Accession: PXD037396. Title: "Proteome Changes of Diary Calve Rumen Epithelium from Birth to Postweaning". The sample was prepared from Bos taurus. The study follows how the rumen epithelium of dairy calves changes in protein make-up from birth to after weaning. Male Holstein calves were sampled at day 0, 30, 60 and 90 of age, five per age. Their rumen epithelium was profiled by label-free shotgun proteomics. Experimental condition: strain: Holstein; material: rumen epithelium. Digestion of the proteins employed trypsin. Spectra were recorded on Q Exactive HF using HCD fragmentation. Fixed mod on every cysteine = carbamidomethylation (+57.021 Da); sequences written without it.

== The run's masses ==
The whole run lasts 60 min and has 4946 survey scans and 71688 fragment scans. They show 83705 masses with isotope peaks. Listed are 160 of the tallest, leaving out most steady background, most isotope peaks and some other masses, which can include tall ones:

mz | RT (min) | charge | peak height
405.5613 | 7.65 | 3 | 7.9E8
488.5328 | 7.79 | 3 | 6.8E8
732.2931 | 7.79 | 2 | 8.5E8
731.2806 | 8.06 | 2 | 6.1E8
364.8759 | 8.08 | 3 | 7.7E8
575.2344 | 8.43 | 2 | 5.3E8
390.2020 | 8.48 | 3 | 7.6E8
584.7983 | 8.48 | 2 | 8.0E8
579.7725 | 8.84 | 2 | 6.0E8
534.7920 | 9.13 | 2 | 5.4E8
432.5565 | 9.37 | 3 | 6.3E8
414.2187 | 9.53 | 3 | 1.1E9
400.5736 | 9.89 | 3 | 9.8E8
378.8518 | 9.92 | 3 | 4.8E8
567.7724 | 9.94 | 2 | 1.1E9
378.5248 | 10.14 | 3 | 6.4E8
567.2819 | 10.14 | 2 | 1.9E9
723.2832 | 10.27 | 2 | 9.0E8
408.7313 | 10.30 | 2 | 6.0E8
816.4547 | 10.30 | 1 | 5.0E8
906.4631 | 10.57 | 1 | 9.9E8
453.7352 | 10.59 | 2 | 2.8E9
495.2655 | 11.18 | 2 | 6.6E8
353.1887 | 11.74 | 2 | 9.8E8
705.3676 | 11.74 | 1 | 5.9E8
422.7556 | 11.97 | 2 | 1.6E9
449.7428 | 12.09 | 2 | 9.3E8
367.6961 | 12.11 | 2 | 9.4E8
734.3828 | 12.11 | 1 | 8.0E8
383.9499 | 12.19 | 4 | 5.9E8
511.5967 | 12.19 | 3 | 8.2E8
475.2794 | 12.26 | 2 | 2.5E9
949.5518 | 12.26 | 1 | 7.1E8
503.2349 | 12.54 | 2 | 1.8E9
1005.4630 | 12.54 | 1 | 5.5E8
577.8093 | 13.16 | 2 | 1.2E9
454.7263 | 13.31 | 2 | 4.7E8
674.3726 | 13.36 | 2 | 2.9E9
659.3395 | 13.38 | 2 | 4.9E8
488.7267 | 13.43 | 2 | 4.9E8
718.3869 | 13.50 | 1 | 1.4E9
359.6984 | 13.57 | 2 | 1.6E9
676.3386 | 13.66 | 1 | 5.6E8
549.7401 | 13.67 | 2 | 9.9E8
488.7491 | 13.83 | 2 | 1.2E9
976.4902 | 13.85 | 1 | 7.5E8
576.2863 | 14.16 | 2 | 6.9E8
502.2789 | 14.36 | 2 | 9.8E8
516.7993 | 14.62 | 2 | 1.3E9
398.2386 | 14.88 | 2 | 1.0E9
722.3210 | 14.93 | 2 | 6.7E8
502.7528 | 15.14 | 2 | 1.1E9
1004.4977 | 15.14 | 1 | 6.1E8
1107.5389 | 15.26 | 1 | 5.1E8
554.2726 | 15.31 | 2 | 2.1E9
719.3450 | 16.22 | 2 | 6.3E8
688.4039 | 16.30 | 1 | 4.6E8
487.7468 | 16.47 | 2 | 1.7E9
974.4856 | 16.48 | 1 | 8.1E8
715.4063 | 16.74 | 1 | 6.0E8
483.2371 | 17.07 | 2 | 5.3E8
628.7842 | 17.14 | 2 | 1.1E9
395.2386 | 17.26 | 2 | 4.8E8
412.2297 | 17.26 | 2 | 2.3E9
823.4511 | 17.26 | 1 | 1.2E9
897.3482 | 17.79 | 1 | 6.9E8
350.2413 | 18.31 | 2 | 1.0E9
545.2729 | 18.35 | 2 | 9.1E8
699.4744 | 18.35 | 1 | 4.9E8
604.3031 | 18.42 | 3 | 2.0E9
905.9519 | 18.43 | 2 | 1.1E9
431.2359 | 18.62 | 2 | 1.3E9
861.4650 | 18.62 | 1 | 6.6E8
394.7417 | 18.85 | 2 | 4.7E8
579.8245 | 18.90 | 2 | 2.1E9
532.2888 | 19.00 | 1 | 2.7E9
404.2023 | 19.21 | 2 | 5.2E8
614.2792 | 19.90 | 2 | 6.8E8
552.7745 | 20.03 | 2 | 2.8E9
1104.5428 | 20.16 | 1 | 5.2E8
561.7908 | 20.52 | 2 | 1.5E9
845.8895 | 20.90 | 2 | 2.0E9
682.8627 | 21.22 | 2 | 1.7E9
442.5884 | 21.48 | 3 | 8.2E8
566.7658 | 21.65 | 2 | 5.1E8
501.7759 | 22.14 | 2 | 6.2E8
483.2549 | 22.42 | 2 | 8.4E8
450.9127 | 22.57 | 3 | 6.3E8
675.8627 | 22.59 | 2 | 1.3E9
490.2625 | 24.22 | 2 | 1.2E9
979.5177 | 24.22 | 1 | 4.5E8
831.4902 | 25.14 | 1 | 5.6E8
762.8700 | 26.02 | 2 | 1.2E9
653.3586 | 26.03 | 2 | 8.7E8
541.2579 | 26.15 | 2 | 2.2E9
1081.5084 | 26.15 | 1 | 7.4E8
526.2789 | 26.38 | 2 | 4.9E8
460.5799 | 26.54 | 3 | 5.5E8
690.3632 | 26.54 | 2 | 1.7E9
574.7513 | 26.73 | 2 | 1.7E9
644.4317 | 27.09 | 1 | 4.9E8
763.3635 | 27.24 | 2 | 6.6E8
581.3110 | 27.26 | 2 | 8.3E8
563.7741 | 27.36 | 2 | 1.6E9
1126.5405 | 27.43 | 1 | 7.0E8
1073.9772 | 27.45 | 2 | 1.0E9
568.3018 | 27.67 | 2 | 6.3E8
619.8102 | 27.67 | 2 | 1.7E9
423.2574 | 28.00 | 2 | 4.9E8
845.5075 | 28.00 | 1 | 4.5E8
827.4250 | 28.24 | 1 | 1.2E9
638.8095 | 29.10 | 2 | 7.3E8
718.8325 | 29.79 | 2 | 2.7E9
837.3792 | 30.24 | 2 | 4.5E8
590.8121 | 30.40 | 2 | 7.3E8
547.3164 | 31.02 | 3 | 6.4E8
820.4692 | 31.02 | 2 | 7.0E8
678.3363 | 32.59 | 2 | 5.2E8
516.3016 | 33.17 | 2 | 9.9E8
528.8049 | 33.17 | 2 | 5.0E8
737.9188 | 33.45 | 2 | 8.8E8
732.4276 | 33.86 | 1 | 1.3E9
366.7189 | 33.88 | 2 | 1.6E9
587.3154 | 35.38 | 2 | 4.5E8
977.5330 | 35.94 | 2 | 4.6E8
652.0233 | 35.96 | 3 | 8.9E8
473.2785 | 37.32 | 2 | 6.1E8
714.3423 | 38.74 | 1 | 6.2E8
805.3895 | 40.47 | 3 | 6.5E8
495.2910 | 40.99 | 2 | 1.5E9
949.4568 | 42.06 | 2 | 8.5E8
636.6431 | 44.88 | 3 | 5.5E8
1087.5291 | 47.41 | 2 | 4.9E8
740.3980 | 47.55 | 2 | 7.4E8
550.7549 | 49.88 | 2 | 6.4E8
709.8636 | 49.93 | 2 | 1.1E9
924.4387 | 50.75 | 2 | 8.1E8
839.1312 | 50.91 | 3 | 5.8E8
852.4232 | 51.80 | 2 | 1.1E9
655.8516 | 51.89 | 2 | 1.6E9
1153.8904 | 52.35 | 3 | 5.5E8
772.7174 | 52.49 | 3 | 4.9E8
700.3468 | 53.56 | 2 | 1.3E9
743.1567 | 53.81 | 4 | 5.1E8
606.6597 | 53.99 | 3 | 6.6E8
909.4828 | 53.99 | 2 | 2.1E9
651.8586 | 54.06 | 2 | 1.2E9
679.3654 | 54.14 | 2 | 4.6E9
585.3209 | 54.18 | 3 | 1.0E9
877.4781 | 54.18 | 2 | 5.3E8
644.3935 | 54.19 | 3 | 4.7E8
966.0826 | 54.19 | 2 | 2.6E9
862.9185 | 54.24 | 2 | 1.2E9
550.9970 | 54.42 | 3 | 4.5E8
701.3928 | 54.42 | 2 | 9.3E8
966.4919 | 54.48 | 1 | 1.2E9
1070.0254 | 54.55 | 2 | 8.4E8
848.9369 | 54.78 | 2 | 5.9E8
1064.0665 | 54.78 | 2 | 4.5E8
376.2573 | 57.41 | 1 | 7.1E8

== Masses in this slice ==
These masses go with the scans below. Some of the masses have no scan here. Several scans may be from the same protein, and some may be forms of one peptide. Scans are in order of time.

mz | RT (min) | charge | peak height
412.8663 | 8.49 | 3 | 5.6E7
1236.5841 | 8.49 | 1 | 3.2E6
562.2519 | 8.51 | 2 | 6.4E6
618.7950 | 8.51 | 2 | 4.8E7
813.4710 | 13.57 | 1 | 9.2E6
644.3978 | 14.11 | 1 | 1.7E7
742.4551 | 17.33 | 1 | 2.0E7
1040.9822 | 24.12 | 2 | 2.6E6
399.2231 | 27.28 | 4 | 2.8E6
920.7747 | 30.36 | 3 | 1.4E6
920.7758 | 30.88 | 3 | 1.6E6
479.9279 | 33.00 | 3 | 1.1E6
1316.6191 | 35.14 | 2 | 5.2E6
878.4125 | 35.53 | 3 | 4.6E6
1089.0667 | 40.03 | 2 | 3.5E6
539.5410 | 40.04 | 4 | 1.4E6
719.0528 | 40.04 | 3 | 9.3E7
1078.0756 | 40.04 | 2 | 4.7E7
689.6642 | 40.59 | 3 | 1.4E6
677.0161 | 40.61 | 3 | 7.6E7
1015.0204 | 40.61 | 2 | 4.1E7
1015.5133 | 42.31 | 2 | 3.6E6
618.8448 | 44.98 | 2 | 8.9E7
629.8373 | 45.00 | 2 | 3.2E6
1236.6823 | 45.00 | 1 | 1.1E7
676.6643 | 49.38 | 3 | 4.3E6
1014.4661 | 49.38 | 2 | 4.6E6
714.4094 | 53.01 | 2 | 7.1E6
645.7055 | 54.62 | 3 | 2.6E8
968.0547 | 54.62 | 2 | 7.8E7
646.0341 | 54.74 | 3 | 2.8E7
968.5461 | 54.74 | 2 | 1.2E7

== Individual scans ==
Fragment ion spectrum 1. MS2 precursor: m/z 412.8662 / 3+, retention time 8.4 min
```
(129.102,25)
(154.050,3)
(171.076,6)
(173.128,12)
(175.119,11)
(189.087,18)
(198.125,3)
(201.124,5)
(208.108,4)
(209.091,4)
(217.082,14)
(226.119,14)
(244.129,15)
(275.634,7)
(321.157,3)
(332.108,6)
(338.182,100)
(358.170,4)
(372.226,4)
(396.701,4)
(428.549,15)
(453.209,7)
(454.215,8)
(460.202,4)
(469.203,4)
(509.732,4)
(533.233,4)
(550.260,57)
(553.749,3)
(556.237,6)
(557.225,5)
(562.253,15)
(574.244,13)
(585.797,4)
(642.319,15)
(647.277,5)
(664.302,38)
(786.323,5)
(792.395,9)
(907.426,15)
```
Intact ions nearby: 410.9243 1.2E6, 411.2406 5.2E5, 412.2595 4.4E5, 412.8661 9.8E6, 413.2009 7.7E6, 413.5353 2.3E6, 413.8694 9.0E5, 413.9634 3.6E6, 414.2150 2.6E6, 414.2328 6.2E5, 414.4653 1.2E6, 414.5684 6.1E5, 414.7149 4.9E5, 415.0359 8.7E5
Proposed sequence: ISEDKNPDYR
Certainty: very strong, 99%
Competing matches: none
Peaks accounted for: 173.13 a2+, 175.12 y1+, 189.09 internal-SE-CO, 201.12 b2+, 217.08 internal-SE, 244.13 internal-DK, 275.63 y4++, 321.16 y2-NH3+, 332.11 internal-SED, 338.18 y2+, 358.17 internal-DKN, 396.70 y6++, 453.21 y3+, 454.22 y7++, 460.20 internal-SEDK, 509.73 y8-H2O++, 533.23 y4-NH3+, 550.26 y4+, 562.25 y9++, 647.28 y5-NH3+, 664.30 y5+, 792.40 y6+, 907.43 y7+

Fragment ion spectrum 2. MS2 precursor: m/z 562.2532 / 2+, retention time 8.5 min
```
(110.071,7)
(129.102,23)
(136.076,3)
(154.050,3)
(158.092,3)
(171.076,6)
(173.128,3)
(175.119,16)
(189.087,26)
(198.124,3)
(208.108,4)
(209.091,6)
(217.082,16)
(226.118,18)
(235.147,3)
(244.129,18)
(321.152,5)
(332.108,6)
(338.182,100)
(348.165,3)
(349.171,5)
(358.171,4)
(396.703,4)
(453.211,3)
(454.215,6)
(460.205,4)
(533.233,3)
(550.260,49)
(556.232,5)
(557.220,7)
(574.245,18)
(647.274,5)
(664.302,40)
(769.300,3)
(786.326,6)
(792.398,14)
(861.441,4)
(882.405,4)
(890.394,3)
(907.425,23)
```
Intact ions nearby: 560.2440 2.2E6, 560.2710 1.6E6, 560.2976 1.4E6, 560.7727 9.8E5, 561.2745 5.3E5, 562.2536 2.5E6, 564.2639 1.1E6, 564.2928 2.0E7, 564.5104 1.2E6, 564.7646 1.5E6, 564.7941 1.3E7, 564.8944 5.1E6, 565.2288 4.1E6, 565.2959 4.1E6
Against scan 1, the neutral mass is about 113.08 Da lighter. The two peak together, so the shorter may have broken off the longer in the ion source. Shared peaks include scan 1's y2+, y3+, y4+, y5+, y6+, y6++, y7+ and y7++.
Proposed sequence: SEDKNPDYR
Certainty: very strong, 99%
Competing matches: none
Peaks accounted for: 136.08 imm. Y, 158.09 y1-NH3+, 175.12 y1+, 189.09 a2+, 217.08 b2+, 244.13 internal-DK, 321.15 y2-NH3+, 332.11 b3+, 338.18 y2+, 358.17 internal-DKN, 396.70 y6++, 453.21 y3+, 454.22 y7++, 460.21 b4+, 533.23 y4-NH3+, 550.26 y4+, 556.23 b5-H2O+, 557.22 b5-NH3+, 574.25 b5+, 647.27 y5-NH3+, 664.30 y5+, 769.30 b7-NH3+, 786.33 b7+, 792.40 y6+, 890.39 y7-NH3+, 907.43 y7+

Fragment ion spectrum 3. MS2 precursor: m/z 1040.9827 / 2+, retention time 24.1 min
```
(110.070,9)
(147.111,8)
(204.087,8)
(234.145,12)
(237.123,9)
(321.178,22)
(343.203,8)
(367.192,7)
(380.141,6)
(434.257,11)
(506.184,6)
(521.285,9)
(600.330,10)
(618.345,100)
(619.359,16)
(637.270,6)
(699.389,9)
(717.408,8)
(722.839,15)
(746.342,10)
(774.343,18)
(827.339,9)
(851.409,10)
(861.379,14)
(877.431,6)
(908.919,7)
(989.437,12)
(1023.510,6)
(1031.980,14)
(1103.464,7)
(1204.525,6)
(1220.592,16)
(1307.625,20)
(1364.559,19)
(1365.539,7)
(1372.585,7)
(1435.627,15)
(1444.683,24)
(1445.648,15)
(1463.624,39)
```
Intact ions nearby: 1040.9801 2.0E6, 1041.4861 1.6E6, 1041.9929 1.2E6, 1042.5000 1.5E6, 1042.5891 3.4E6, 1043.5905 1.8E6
Proposed sequence: TYDSGIHSGANTCVPSLSSK
Certainty: very strong, 99%
Competing matches: none
Peaks accounted for: 110.07 imm. H, 147.11 y1+, 234.15 y2+, 237.12 a2+, 321.18 y3+, 380.14 b3+, 434.26 y4+, 506.18 b5-H2O+, 521.29 y5+, 600.33 y6-H2O+, 618.35 y6+, 637.27 b6+, 717.41 y7+, 722.84 y14++, 746.34 a7+, 774.34 b7+, 851.41 y17++, 861.38 b8+, 877.43 y8+, 908.92 y18++, 989.44 b10+, 1031.98 prec-H2O++, 1103.46 b11+, 1204.53 b12+, 1220.59 y12+, 1307.63 y13+, 1364.56 b13+, 1435.63 a14+, 1444.68 y14+, 1463.62 b14+

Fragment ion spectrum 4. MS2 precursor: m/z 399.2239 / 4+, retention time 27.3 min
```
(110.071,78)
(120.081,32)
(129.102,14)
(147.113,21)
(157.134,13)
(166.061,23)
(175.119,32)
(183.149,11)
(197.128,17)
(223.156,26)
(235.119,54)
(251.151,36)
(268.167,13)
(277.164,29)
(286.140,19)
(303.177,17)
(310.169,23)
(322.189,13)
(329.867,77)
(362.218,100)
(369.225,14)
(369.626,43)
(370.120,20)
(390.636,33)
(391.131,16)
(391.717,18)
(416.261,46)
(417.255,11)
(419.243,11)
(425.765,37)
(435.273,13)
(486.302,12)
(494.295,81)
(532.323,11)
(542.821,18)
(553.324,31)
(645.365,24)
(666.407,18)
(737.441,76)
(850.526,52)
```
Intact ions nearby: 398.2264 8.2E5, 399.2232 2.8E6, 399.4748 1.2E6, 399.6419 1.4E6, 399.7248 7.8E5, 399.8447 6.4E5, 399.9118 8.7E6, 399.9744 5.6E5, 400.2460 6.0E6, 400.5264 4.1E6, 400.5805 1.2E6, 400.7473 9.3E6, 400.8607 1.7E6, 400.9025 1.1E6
Proposed sequence: LGTQLADLHLDNKR
Certainty: strong, 90%
Competing matches: none
Peaks accounted for: 110.07 imm. H, 175.12 y1+, 391.72 y6++, 417.26 y3+, 645.37 y5+

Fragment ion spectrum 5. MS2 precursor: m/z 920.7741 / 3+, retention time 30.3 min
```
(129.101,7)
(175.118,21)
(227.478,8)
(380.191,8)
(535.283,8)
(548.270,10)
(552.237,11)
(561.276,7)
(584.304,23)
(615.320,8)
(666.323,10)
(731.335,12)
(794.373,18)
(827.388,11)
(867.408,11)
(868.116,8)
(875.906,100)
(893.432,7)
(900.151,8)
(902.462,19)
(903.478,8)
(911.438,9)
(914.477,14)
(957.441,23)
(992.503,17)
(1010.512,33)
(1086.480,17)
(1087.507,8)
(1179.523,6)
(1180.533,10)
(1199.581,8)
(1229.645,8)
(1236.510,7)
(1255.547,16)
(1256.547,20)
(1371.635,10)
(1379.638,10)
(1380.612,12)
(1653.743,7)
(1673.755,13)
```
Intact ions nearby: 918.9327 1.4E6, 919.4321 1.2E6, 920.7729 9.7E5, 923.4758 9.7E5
Proposed sequence: KTTTYTQSVPPGQGDLEYQMSTTAR
Certainty: strong, 90%
Competing matches: none
Peaks accounted for: 175.12 y1+, 380.19 internal-PPGQ, 535.28 y5+, 552.24 internal-PPGQGD, 666.32 y6+, 794.37 y7+, 827.39 y15++, 867.41 y16-NH3++, 875.91 y16++, 893.43 b8-H2O+, 911.44 b8+, 957.44 y8+, 992.50 b9-H2O+, 1010.51 b9+, 1086.48 y9+, 1199.58 y10+, 1371.64 y12+, 1653.74 y15+

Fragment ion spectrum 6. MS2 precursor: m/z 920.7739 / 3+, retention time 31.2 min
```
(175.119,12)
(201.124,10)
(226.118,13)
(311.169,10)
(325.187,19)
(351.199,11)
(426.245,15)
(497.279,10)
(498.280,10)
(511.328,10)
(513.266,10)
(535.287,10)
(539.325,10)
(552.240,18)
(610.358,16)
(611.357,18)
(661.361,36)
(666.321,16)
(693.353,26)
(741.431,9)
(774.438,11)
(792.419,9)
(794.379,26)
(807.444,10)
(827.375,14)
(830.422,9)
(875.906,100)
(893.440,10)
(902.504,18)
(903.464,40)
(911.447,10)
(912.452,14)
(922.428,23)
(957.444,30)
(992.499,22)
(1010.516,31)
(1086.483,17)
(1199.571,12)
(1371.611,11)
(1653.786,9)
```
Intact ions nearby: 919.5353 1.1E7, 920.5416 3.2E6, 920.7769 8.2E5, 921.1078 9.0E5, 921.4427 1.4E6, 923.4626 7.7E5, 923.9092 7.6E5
Same precursor as scan 5. The peaks in common include that scan's y6+, y7+, y8+, y9+, y10+, y12+, y15++ and y16++.
Proposed sequence: KTTTYTQSVPPGQGDLEYQMSTTAR
Certainty: strong, 90%
Competing matches: none
Peaks accounted for: 175.12 y1+, 351.20 internal-VPPG, 535.29 y5+, 552.24 internal-PPGQGD, 666.32 y6+, 794.38 y7+, 827.38 y15++, 875.91 y16++, 893.44 b8-H2O+, 911.45 b8+, 957.44 y8+, 992.50 b9-H2O+, 1010.52 b9+, 1086.48 y9+, 1199.57 y10+, 1371.61 y12+

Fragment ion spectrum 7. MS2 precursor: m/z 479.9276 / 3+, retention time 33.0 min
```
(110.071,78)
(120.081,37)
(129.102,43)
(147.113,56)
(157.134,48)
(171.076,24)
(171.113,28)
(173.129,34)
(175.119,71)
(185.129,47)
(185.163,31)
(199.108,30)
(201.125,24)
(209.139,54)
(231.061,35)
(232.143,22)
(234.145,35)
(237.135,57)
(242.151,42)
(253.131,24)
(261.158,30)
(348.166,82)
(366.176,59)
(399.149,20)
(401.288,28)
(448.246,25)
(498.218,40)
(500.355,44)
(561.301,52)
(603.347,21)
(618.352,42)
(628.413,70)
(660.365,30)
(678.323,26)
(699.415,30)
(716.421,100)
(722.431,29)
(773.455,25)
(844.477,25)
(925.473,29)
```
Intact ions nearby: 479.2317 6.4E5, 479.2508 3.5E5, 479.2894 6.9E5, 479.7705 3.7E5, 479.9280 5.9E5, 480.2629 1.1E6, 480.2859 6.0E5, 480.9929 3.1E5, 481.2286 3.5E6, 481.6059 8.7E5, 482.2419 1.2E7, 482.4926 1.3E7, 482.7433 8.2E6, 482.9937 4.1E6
Proposed sequence: LGTQLADLHLDNK
Certainty: strong, 90%
Competing matches: none
Peaks accounted for: 110.07 imm. H, 129.10 y1-H2O+, 147.11 y1+, 171.11 b2+, 261.16 y2+, 925.47 y8+

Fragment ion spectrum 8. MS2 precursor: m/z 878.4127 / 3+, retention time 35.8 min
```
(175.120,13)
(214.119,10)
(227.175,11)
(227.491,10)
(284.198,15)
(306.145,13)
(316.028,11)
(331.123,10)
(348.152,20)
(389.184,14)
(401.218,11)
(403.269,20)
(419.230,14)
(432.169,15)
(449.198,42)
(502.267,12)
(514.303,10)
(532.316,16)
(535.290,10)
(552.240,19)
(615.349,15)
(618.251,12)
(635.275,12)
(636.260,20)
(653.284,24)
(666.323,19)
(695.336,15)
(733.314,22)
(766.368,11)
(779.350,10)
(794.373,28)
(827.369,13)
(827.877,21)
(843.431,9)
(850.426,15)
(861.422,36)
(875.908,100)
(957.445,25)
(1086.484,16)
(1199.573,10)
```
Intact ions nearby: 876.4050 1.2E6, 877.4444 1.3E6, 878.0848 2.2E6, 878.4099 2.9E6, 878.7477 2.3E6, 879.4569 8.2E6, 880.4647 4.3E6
Proposed sequence: TTTYTQSVPPGQGDLEYQMSTTAR via the M+1 peak
Certainty: strong, 90%
Competing matches: none
Peaks accounted for: 175.12 y1+, 389.18 y7-NH3++, 449.20 b4-H2O+, 535.29 y5+, 552.24 internal-PPGQGD, 666.32 y6+, 794.37 y7+, 827.37 y15++, 827.88 y15++ 13C, 875.91 y16++, 957.45 y8+, 1086.48 y9+, 1199.57 y10+

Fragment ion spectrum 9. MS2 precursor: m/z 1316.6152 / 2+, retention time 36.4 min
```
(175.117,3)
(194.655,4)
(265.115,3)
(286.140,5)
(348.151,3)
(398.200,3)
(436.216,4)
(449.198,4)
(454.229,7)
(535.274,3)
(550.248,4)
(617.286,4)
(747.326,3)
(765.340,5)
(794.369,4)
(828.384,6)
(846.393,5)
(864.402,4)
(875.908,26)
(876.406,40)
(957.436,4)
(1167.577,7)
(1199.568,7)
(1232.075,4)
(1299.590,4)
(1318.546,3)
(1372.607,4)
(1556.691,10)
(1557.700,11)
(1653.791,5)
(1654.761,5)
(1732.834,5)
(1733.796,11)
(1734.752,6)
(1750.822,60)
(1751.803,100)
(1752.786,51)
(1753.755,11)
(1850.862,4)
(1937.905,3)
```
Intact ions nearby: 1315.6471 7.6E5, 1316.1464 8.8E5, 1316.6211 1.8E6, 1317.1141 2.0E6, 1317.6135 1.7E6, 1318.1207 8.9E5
Compared with scan 6, this peptide measures about 128.08 Da lighter. Shared peaks include that scan's y1+, y5+, y7+, y8+, y10+ and y16++.
Proposed sequence: TTTYTQSVPPGQGDLEYQMSTTAR
Certainty: strong, 90%
Competing matches: none
Peaks accounted for: 175.12 y1+, 286.14 b3-H2O+, 449.20 b4-H2O+, 535.27 y5+, 550.25 b5-H2O+, 765.34 b7-H2O+, 794.37 y7+, 864.40 b8-H2O+, 875.91 y16++, 876.41 y16++ 13C, 957.44 y8+, 1199.57 y10+, 1556.69 y14+, 1557.70 y14+ 13C, 1733.80 y16-NH3+, 1750.82 y16+

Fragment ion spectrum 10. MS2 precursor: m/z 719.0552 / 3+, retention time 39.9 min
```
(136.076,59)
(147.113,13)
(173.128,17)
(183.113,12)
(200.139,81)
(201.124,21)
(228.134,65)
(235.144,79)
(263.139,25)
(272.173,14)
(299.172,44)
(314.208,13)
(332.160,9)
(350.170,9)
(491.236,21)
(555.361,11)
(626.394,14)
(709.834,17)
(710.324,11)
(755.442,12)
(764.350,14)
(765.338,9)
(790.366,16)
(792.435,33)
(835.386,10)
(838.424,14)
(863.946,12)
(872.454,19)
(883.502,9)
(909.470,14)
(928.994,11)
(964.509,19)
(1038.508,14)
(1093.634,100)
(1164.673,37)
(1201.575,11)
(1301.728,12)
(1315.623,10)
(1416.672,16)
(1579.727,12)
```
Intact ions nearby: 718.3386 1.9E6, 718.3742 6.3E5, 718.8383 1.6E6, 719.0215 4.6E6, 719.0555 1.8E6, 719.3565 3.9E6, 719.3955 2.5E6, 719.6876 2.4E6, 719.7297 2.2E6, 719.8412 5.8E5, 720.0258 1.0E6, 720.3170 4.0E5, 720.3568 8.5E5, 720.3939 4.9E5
Proposed sequence: NLALCPANHAPLQEAAVIPR
Certainty: very strong, 99%
Competing matches: none
Peaks accounted for: 200.14 a2+, 228.13 b2+, 272.17 y2+, 299.17 b3+, 491.24 internal-PANHA, 555.36 y5+, 626.39 y6+, 755.44 y7+, 792.44 y15++, 863.95 y16-NH3++, 872.45 y16++, 883.50 y8+, 928.99 y17++, 964.51 y18++, 1093.63 y10+, 1164.67 y11+, 1301.73 y12+
Probably co-isolated: YVSLIYTNYEAGKEDYVK (3+), giving 147.11 y1+, 263.14 b2+, 350.17 b3+, 909.47 y8+, 1038.51 y9+, 1201.58 y10+, 1315.62 y11+, 1416.67 y12+, 1579.73 y13+

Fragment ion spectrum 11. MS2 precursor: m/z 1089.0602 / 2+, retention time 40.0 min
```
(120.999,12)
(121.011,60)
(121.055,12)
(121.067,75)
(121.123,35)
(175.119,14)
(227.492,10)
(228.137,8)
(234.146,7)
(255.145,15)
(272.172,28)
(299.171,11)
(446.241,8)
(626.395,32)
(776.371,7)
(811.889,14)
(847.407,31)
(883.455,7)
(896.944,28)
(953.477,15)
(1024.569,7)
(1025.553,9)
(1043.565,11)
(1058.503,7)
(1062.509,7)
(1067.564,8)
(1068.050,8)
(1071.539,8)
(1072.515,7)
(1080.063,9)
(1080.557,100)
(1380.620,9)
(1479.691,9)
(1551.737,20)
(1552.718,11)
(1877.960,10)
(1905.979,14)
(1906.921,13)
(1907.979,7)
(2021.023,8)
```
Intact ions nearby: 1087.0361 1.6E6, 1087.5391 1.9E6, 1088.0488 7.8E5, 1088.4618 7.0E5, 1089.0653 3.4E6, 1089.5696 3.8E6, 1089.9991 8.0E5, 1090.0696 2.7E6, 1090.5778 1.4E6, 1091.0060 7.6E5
Relative to scan 10, the neutral mass is about 21.96 Da heavier. Recurring here: that scan's b2+, b3+, y2+ and y6+. Moved by the same mass, divided by the ion's charge: that scan's y16++ to 883.46.
Proposed sequence: NLALCPANHAPLQEAAVIPR with a sodium ion in place of a proton (+21.982 Da) (unlocalised)
Certainty: strong, 90%
Competing matches: none
Peaks accounted for: 175.12 y1+, 228.14 b2+, 255.15 y2-NH3+, 272.17 y2+, 299.17 b3+, 626.40 y6+, 776.37 b14++, 811.89 b15++, 847.41 b16++, 883.46 y16++, 896.94 b17++, 953.48 b18++, 1062.51 b10+, 1080.06 prec-H2O++, 1080.56 prec-NH3++, 1551.74 b14+, 1877.96 a18+, 1905.98 b18+

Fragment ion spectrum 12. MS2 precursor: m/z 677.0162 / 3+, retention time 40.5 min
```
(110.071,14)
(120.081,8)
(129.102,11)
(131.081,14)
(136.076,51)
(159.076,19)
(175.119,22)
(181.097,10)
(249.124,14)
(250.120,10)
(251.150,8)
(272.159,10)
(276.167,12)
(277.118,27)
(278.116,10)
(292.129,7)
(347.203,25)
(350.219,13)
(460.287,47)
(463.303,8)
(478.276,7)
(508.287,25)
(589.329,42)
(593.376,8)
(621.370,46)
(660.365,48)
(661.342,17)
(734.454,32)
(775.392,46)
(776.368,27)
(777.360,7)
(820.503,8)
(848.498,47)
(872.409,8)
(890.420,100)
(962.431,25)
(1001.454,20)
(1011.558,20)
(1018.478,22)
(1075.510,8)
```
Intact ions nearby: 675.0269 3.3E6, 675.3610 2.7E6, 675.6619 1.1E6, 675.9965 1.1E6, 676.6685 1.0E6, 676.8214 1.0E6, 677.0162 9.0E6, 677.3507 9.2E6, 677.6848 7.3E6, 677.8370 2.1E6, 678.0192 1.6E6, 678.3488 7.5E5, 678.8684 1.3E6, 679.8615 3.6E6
Proposed sequence: SAIVHLINYQDDAELATR
Certainty: very strong, 99%
Competing matches: none
Peaks accounted for: 110.07 imm. H, 131.08 a2+, 136.08 imm. Y, 159.08 b2+, 175.12 y1+, 251.15 internal-HL, 272.16 b3+, 276.17 y2+, 292.13 internal-YQ, 347.20 y3+, 350.22 internal-IVH, 460.29 y4+, 463.30 internal-IVHL, 478.28 internal-HLIN, 508.29 b5+, 589.33 y5+, 593.38 a6+, 621.37 b6+, 660.37 y6+, 734.45 b7+, 775.39 y7+, 776.37 b14-H2O++, 820.50 a8+, 848.50 b8+, 872.41 y8-H2O+, 890.42 y8+, 1001.45 y9-NH3+, 1011.56 b9+, 1018.48 y9+

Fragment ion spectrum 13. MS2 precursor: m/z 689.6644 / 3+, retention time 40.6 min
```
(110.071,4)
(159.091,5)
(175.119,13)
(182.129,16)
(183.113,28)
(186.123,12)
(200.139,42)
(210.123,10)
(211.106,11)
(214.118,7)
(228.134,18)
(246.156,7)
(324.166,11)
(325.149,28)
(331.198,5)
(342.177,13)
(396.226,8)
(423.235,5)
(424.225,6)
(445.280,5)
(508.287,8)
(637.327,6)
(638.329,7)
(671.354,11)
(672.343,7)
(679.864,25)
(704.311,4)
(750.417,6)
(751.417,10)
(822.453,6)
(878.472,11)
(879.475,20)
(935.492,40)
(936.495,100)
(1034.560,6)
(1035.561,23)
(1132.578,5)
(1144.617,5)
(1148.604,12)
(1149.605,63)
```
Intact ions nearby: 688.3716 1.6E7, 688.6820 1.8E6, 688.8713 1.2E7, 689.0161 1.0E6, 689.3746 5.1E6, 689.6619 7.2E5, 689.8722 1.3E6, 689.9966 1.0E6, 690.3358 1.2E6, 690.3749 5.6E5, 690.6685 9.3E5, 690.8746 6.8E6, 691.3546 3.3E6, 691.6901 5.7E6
Proposed sequence: SAIVHLINYQDDAELATR + a calcium ion in place of two protons (+37.947 Da) (site open)
Certainty: very weak, 25%
Competing matches: none
Peaks accounted for: 110.07 imm. H, 175.12 y1+, 508.29 b5+, 704.31 b12++

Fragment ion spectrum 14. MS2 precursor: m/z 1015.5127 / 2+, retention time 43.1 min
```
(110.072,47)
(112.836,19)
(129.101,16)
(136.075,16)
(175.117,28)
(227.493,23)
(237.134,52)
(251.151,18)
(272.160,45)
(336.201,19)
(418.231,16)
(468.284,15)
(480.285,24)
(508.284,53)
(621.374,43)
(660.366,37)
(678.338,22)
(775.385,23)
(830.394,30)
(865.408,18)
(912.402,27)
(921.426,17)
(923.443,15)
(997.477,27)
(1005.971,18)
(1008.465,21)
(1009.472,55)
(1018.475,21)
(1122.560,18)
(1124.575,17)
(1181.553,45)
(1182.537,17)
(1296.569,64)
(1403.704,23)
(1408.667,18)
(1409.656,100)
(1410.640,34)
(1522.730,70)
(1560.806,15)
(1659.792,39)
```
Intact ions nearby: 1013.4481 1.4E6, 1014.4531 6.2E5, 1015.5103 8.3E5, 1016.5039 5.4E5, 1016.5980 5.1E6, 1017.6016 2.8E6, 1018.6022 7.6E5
Compared with scan 12, the neutral mass is about 0.98 Da heavier. The peaks in common include that scan's b3+, b5+, b6+, y1+, y6+, y7+ and y9+.
Proposed sequence: SAIVHLIN(+0.98)YQDDAELATR
Certainty: very strong, 98%
Competing matches: none
Peaks accounted for: 110.07 imm. H, 136.08 imm. Y, 175.12 y1+, 237.13 internal-VH, 251.15 internal-HL, 272.16 b3+, 508.28 b5+, 621.37 b6+, 660.37 y6+, 775.39 y7+, 830.39 y14++, 1018.48 y9+, 1181.55 y10+, 1296.57 y11+, 1409.66 y12+, 1522.73 y13+, 1659.79 y14+

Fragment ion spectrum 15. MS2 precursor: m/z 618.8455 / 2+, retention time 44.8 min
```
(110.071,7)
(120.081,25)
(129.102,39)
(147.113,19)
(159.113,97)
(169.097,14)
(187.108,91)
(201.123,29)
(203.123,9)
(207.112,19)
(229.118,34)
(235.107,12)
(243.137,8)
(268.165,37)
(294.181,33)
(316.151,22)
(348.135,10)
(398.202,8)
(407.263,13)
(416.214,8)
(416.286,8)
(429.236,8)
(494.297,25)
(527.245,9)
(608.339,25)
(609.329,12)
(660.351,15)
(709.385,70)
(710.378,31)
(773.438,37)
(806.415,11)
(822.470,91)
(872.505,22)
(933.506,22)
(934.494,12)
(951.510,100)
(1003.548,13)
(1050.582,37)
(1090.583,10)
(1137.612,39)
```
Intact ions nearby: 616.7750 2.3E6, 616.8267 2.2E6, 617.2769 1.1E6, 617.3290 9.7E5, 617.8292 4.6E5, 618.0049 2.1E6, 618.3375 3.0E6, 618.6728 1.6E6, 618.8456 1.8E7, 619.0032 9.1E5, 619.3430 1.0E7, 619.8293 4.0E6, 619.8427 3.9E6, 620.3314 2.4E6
Proposed sequence: VSVELTNSLFK
Certainty: very strong, 99%
Competing matches: none
Peaks accounted for: 120.08 imm. F, 129.10 y1-H2O+, 147.11 y1+, 159.11 a2+, 169.10 b2-H2O+, 187.11 b2+, 201.12 internal-SL, 229.12 internal-VE, 268.17 b3-H2O+, 294.18 y2+, 316.15 internal-SVE, 407.26 y3+, 416.21 internal-LTNS, 429.24 internal-SVEL, 494.30 y4+, 608.34 y5+, 709.39 y6+, 822.47 y7+, 933.51 y8-H2O+, 934.49 y8-NH3+, 951.51 y8+, 1050.58 y9+, 1090.58 b10+, 1137.61 y10+

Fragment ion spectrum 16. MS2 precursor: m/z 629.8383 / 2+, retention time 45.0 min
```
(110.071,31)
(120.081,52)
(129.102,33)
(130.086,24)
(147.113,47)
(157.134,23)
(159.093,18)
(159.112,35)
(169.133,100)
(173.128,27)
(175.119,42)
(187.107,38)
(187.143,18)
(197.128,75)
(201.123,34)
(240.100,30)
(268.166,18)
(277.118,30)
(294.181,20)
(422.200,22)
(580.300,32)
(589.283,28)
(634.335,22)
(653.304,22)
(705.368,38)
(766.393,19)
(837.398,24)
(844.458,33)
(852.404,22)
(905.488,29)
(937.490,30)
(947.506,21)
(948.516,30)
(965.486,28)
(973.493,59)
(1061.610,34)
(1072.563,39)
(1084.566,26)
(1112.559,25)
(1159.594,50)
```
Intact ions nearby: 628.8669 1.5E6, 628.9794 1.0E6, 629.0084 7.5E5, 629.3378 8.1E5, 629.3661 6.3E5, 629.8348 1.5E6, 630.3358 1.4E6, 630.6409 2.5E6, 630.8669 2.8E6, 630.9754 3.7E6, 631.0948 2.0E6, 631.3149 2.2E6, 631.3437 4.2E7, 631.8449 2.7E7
Relative to scan 15, the neutral mass is about 21.99 Da heavier. Recurring here: that scan's b2+, y1+ and y2+. Shifted by that mass: that scan's b10+ to 1112.56, y8+ to 973.49, y9+ to 1072.56, y10+ to 1159.59.
Proposed sequence: VSVELTNSLFK plus a sodium ion in place of a proton (+21.982 Da), site not determined
Certainty: strong, 90%
Competing matches: none
Peaks accounted for: 120.08 imm. F, 129.10 y1-H2O+, 130.09 y1-NH3+, 147.11 y1+, 159.11 a2+, 187.11 b2+, 268.17 b3-H2O+, 294.18 y2+, 580.30 y10++, 852.40 b8+, 937.49 a9+, 965.49 b9+, 973.49 y8+, 1072.56 y9+, 1084.57 a10+, 1112.56 b10+, 1159.59 y10+

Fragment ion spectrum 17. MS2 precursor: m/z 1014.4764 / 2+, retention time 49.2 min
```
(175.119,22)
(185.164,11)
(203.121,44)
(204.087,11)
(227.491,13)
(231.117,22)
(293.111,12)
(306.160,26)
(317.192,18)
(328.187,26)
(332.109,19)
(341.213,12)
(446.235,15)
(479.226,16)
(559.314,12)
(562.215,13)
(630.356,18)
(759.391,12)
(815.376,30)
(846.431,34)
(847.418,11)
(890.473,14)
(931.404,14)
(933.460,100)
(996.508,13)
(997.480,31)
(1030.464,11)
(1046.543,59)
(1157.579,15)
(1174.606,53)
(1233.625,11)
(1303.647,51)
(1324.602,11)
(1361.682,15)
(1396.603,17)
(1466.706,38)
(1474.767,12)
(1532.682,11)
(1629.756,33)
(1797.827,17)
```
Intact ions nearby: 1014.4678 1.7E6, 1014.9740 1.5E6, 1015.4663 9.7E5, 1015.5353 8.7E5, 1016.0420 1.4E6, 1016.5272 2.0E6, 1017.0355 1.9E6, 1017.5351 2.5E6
Proposed sequence: VLDAPGGGSMLVMEHLDMR
Certainty: strong, 90%
Competing matches: none
Peaks accounted for: 175.12 y1+, 185.16 a2+, 306.16 y2+, 328.19 b3+, 815.38 y15++, 931.40 y7+, 1030.46 y8+, 1532.68 y14+, 1629.76 y15+, 1797.83 y17-H2O+

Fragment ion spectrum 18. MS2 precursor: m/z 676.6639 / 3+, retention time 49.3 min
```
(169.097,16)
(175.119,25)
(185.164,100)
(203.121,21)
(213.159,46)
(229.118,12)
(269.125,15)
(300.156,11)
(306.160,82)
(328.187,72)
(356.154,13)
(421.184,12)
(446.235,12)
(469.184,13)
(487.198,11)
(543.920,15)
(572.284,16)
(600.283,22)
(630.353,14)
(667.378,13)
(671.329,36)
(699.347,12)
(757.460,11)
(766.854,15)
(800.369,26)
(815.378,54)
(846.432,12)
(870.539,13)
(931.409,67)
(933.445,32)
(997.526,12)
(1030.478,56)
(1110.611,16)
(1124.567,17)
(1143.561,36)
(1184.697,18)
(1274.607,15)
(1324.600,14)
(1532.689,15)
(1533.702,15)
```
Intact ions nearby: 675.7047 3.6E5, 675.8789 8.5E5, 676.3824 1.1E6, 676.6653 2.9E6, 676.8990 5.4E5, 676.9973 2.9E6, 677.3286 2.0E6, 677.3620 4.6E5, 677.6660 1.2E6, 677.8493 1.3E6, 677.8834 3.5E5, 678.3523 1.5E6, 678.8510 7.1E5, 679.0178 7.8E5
The same neutral mass as scan 17, at another charge and at about the same time. Recurring here: that scan's b3+, y1+, y2+, y7+, y8+, y14+ and y15++.
Proposed sequence: VLDAPGGGSMLVMEHLDMR
Certainty: very strong, 99%
Competing matches: none
Peaks accounted for: 169.10 internal-AP, 175.12 y1+, 185.16 a2+, 213.16 b2+, 229.12 internal-LD, 269.13 internal-PGGG, 300.16 internal-LDA, 306.16 y2+, 328.19 b3+, 356.15 internal-PGGGS, 421.18 y3+, 487.20 internal-PGGGSM, 572.28 y9++, 671.33 y5+, 766.85 y14++, 800.37 y6+, 815.38 y15++, 931.41 y7+, 1030.48 y8+, 1143.56 y9+, 1274.61 y10+, 1532.69 y14+, 1533.70 y14+ 13C

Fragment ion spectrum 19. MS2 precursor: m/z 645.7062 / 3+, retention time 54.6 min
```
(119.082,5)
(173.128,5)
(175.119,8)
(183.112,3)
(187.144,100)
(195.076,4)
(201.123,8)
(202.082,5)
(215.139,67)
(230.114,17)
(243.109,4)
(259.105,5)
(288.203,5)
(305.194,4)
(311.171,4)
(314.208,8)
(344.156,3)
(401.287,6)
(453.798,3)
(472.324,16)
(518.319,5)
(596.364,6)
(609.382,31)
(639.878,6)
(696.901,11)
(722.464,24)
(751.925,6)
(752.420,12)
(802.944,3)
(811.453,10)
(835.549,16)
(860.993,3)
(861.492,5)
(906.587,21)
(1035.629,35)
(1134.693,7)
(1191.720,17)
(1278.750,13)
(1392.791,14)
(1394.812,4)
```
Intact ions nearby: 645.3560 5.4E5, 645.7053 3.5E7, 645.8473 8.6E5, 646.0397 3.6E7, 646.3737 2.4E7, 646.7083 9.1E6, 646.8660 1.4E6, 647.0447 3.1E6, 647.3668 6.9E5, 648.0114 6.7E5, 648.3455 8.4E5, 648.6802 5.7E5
Proposed sequence: TLVTQNSGVEALIHAILR
Certainty: very strong, 99%
Competing matches: none
Peaks accounted for: 173.13 internal-VT-CO, 175.12 y1+, 183.11 internal-VT-H2O, 187.14 a2+, 201.12 internal-VT, 202.08 internal-NS, 215.14 b2+, 230.11 internal-TQ, 243.11 internal-QN, 259.11 internal-NSG, 288.20 y2+, 305.19 y5++, 314.21 b3+, 344.16 internal-TQN, 401.29 y3+, 453.80 y8++, 472.32 y4+, 518.32 y9++, 596.36 y11++, 609.38 y5+, 639.88 y12++, 696.90 y13++, 722.46 y6+, 751.93 y14-H2O++, 752.42 y14-NH3++, 802.94 y15-NH3++, 811.45 y15++, 835.55 y7+, 860.99 y16++, 861.49 y16++ 13C, 906.59 y8+, 1035.63 y9+, 1134.69 y10+, 1191.72 y11+, 1278.75 y12+, 1392.79 y13+

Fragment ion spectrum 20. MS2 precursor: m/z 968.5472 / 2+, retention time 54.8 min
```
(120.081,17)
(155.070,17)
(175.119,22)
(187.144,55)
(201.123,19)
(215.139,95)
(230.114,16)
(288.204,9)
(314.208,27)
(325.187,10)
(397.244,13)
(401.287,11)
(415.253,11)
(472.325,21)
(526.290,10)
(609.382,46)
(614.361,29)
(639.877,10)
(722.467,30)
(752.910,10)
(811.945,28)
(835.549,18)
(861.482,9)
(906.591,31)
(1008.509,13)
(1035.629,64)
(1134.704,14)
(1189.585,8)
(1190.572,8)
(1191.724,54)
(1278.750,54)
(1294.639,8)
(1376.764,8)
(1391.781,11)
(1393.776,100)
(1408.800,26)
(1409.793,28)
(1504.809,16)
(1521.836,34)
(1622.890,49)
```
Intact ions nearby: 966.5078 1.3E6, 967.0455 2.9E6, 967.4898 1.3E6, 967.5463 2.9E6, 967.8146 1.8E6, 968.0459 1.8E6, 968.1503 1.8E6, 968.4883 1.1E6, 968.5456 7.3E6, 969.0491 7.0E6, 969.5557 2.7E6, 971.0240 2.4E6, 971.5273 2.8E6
Compared with scan 19, this peptide measures about 0.98 Da heavier. The peaks in common include scan 19's y6+, y7+, y8+, y9+, y10+, y11+, y12+ and y12++. Shifted by that mass, divided by the ion's charge: that scan's y13+ to 1393.78, y15++ to 811.95, y16++ to 861.48.
Proposed sequence: TLVTQN(+0.98)SGVEALIHAILR
Certainty: very strong, 99%
Competing matches: none
Peaks accounted for: 175.12 y1+, 187.14 a2+, 201.12 internal-VT, 215.14 b2+, 230.11 internal-TQ, 288.20 y2+, 314.21 b3+, 397.24 b4-H2O+, 401.29 y3+, 415.25 b4+, 472.33 y4+, 526.29 b5-NH3+, 609.38 y5+, 639.88 y12++, 722.47 y6+, 752.91 y14-NH3++, 811.95 y15++, 835.55 y7+, 861.48 y16++, 906.59 y8+, 1035.63 y9+, 1134.70 y10+, 1191.72 y11+, 1278.75 y12+, 1376.76 y13-NH3+, 1393.78 y13+, 1504.81 y14-NH3+, 1521.84 y14+, 1622.89 y15+

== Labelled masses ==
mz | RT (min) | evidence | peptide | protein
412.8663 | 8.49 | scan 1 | ISEDKNPDYR | JUP
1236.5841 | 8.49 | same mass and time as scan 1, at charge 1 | ISEDKNPDYR | JUP
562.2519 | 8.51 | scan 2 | SEDKNPDYR | JUP
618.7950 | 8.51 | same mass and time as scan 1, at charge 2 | ISEDKNPDYR | JUP
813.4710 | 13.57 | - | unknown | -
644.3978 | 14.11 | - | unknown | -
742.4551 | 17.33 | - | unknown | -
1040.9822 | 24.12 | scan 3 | TYDSGIHSGANTCVPSLSSK | JUP
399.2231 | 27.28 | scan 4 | LGTQLADLHLDNKR | FN3KRP
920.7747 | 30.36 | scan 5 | KTTTYTQSVPPGQGDLEYQMSTTAR | JUP
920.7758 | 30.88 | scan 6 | KTTTYTQSVPPGQGDLEYQMSTTAR | JUP
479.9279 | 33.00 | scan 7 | LGTQLADLHLDNK | FN3KRP
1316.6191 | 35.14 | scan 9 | TTTYTQSVPPGQGDLEYQMSTTAR | JUP
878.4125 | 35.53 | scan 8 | TTTYTQSVPPGQGDLEYQMSTTAR via the M+1 peak | JUP
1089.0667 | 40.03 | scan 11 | NLALCPANHAPLQEAAVIPR plus a sodium ion in place of a proton (+21.982 Da), site not determined | JUP
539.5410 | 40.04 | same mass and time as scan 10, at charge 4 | NLALCPANHAPLQEAAVIPR | JUP
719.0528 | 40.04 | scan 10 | NLALCPANHAPLQEAAVIPR | JUP
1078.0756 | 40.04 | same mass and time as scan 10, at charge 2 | NLALCPANHAPLQEAAVIPR | JUP
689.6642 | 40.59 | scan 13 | SAIVHLINYQDDAELATR, carrying a calcium ion in place of two protons (+37.947 Da) at an undetermined site (only a guess) | JUP, if the peptide is right
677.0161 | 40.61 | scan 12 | SAIVHLINYQDDAELATR | JUP
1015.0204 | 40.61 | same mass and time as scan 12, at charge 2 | SAIVHLINYQDDAELATR | JUP
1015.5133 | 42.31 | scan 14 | SAIVHLIN(+0.98)YQDDAELATR | JUP
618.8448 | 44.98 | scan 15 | VSVELTNSLFK | JUP
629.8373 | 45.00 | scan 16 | VSVELTNSLFK with a sodium ion in place of a proton (+21.982 Da); the site is not settled | JUP
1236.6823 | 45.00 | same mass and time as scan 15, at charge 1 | VSVELTNSLFK | JUP
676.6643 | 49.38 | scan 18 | VLDAPGGGSMLVMEHLDMR | FN3KRP
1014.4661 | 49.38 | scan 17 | VLDAPGGGSMLVMEHLDMR | FN3KRP
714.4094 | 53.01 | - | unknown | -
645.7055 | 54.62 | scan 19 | TLVTQNSGVEALIHAILR | JUP
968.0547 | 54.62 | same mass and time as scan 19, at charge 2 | TLVTQNSGVEALIHAILR | JUP
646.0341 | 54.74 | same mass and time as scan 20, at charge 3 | TLVTQN(+0.98)SGVEALIHAILR | JUP
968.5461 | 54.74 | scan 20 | TLVTQN(+0.98)SGVEALIHAILR | JUP

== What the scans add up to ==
- Scans 1, 2, 3, 5, 6, 8, 9, 10, 11, 12, 14, 15, 16, 19 and 20: 9 peptides of Junction plakoglobin (JUP, Q8SPJ1). These scans cover residues 21-40, 57-81, 125-142, 427-444, 507-526, 652-661 and 664-674 of its 745 residues. Scan 13 may belong here too.
- Scans 4, 7, 17 and 18: 3 peptides of protein-ribulosamine 3-kinase (FN3KRP, Q0P592). These scans cover residues 76-94 and 103-116 of its 309 residues.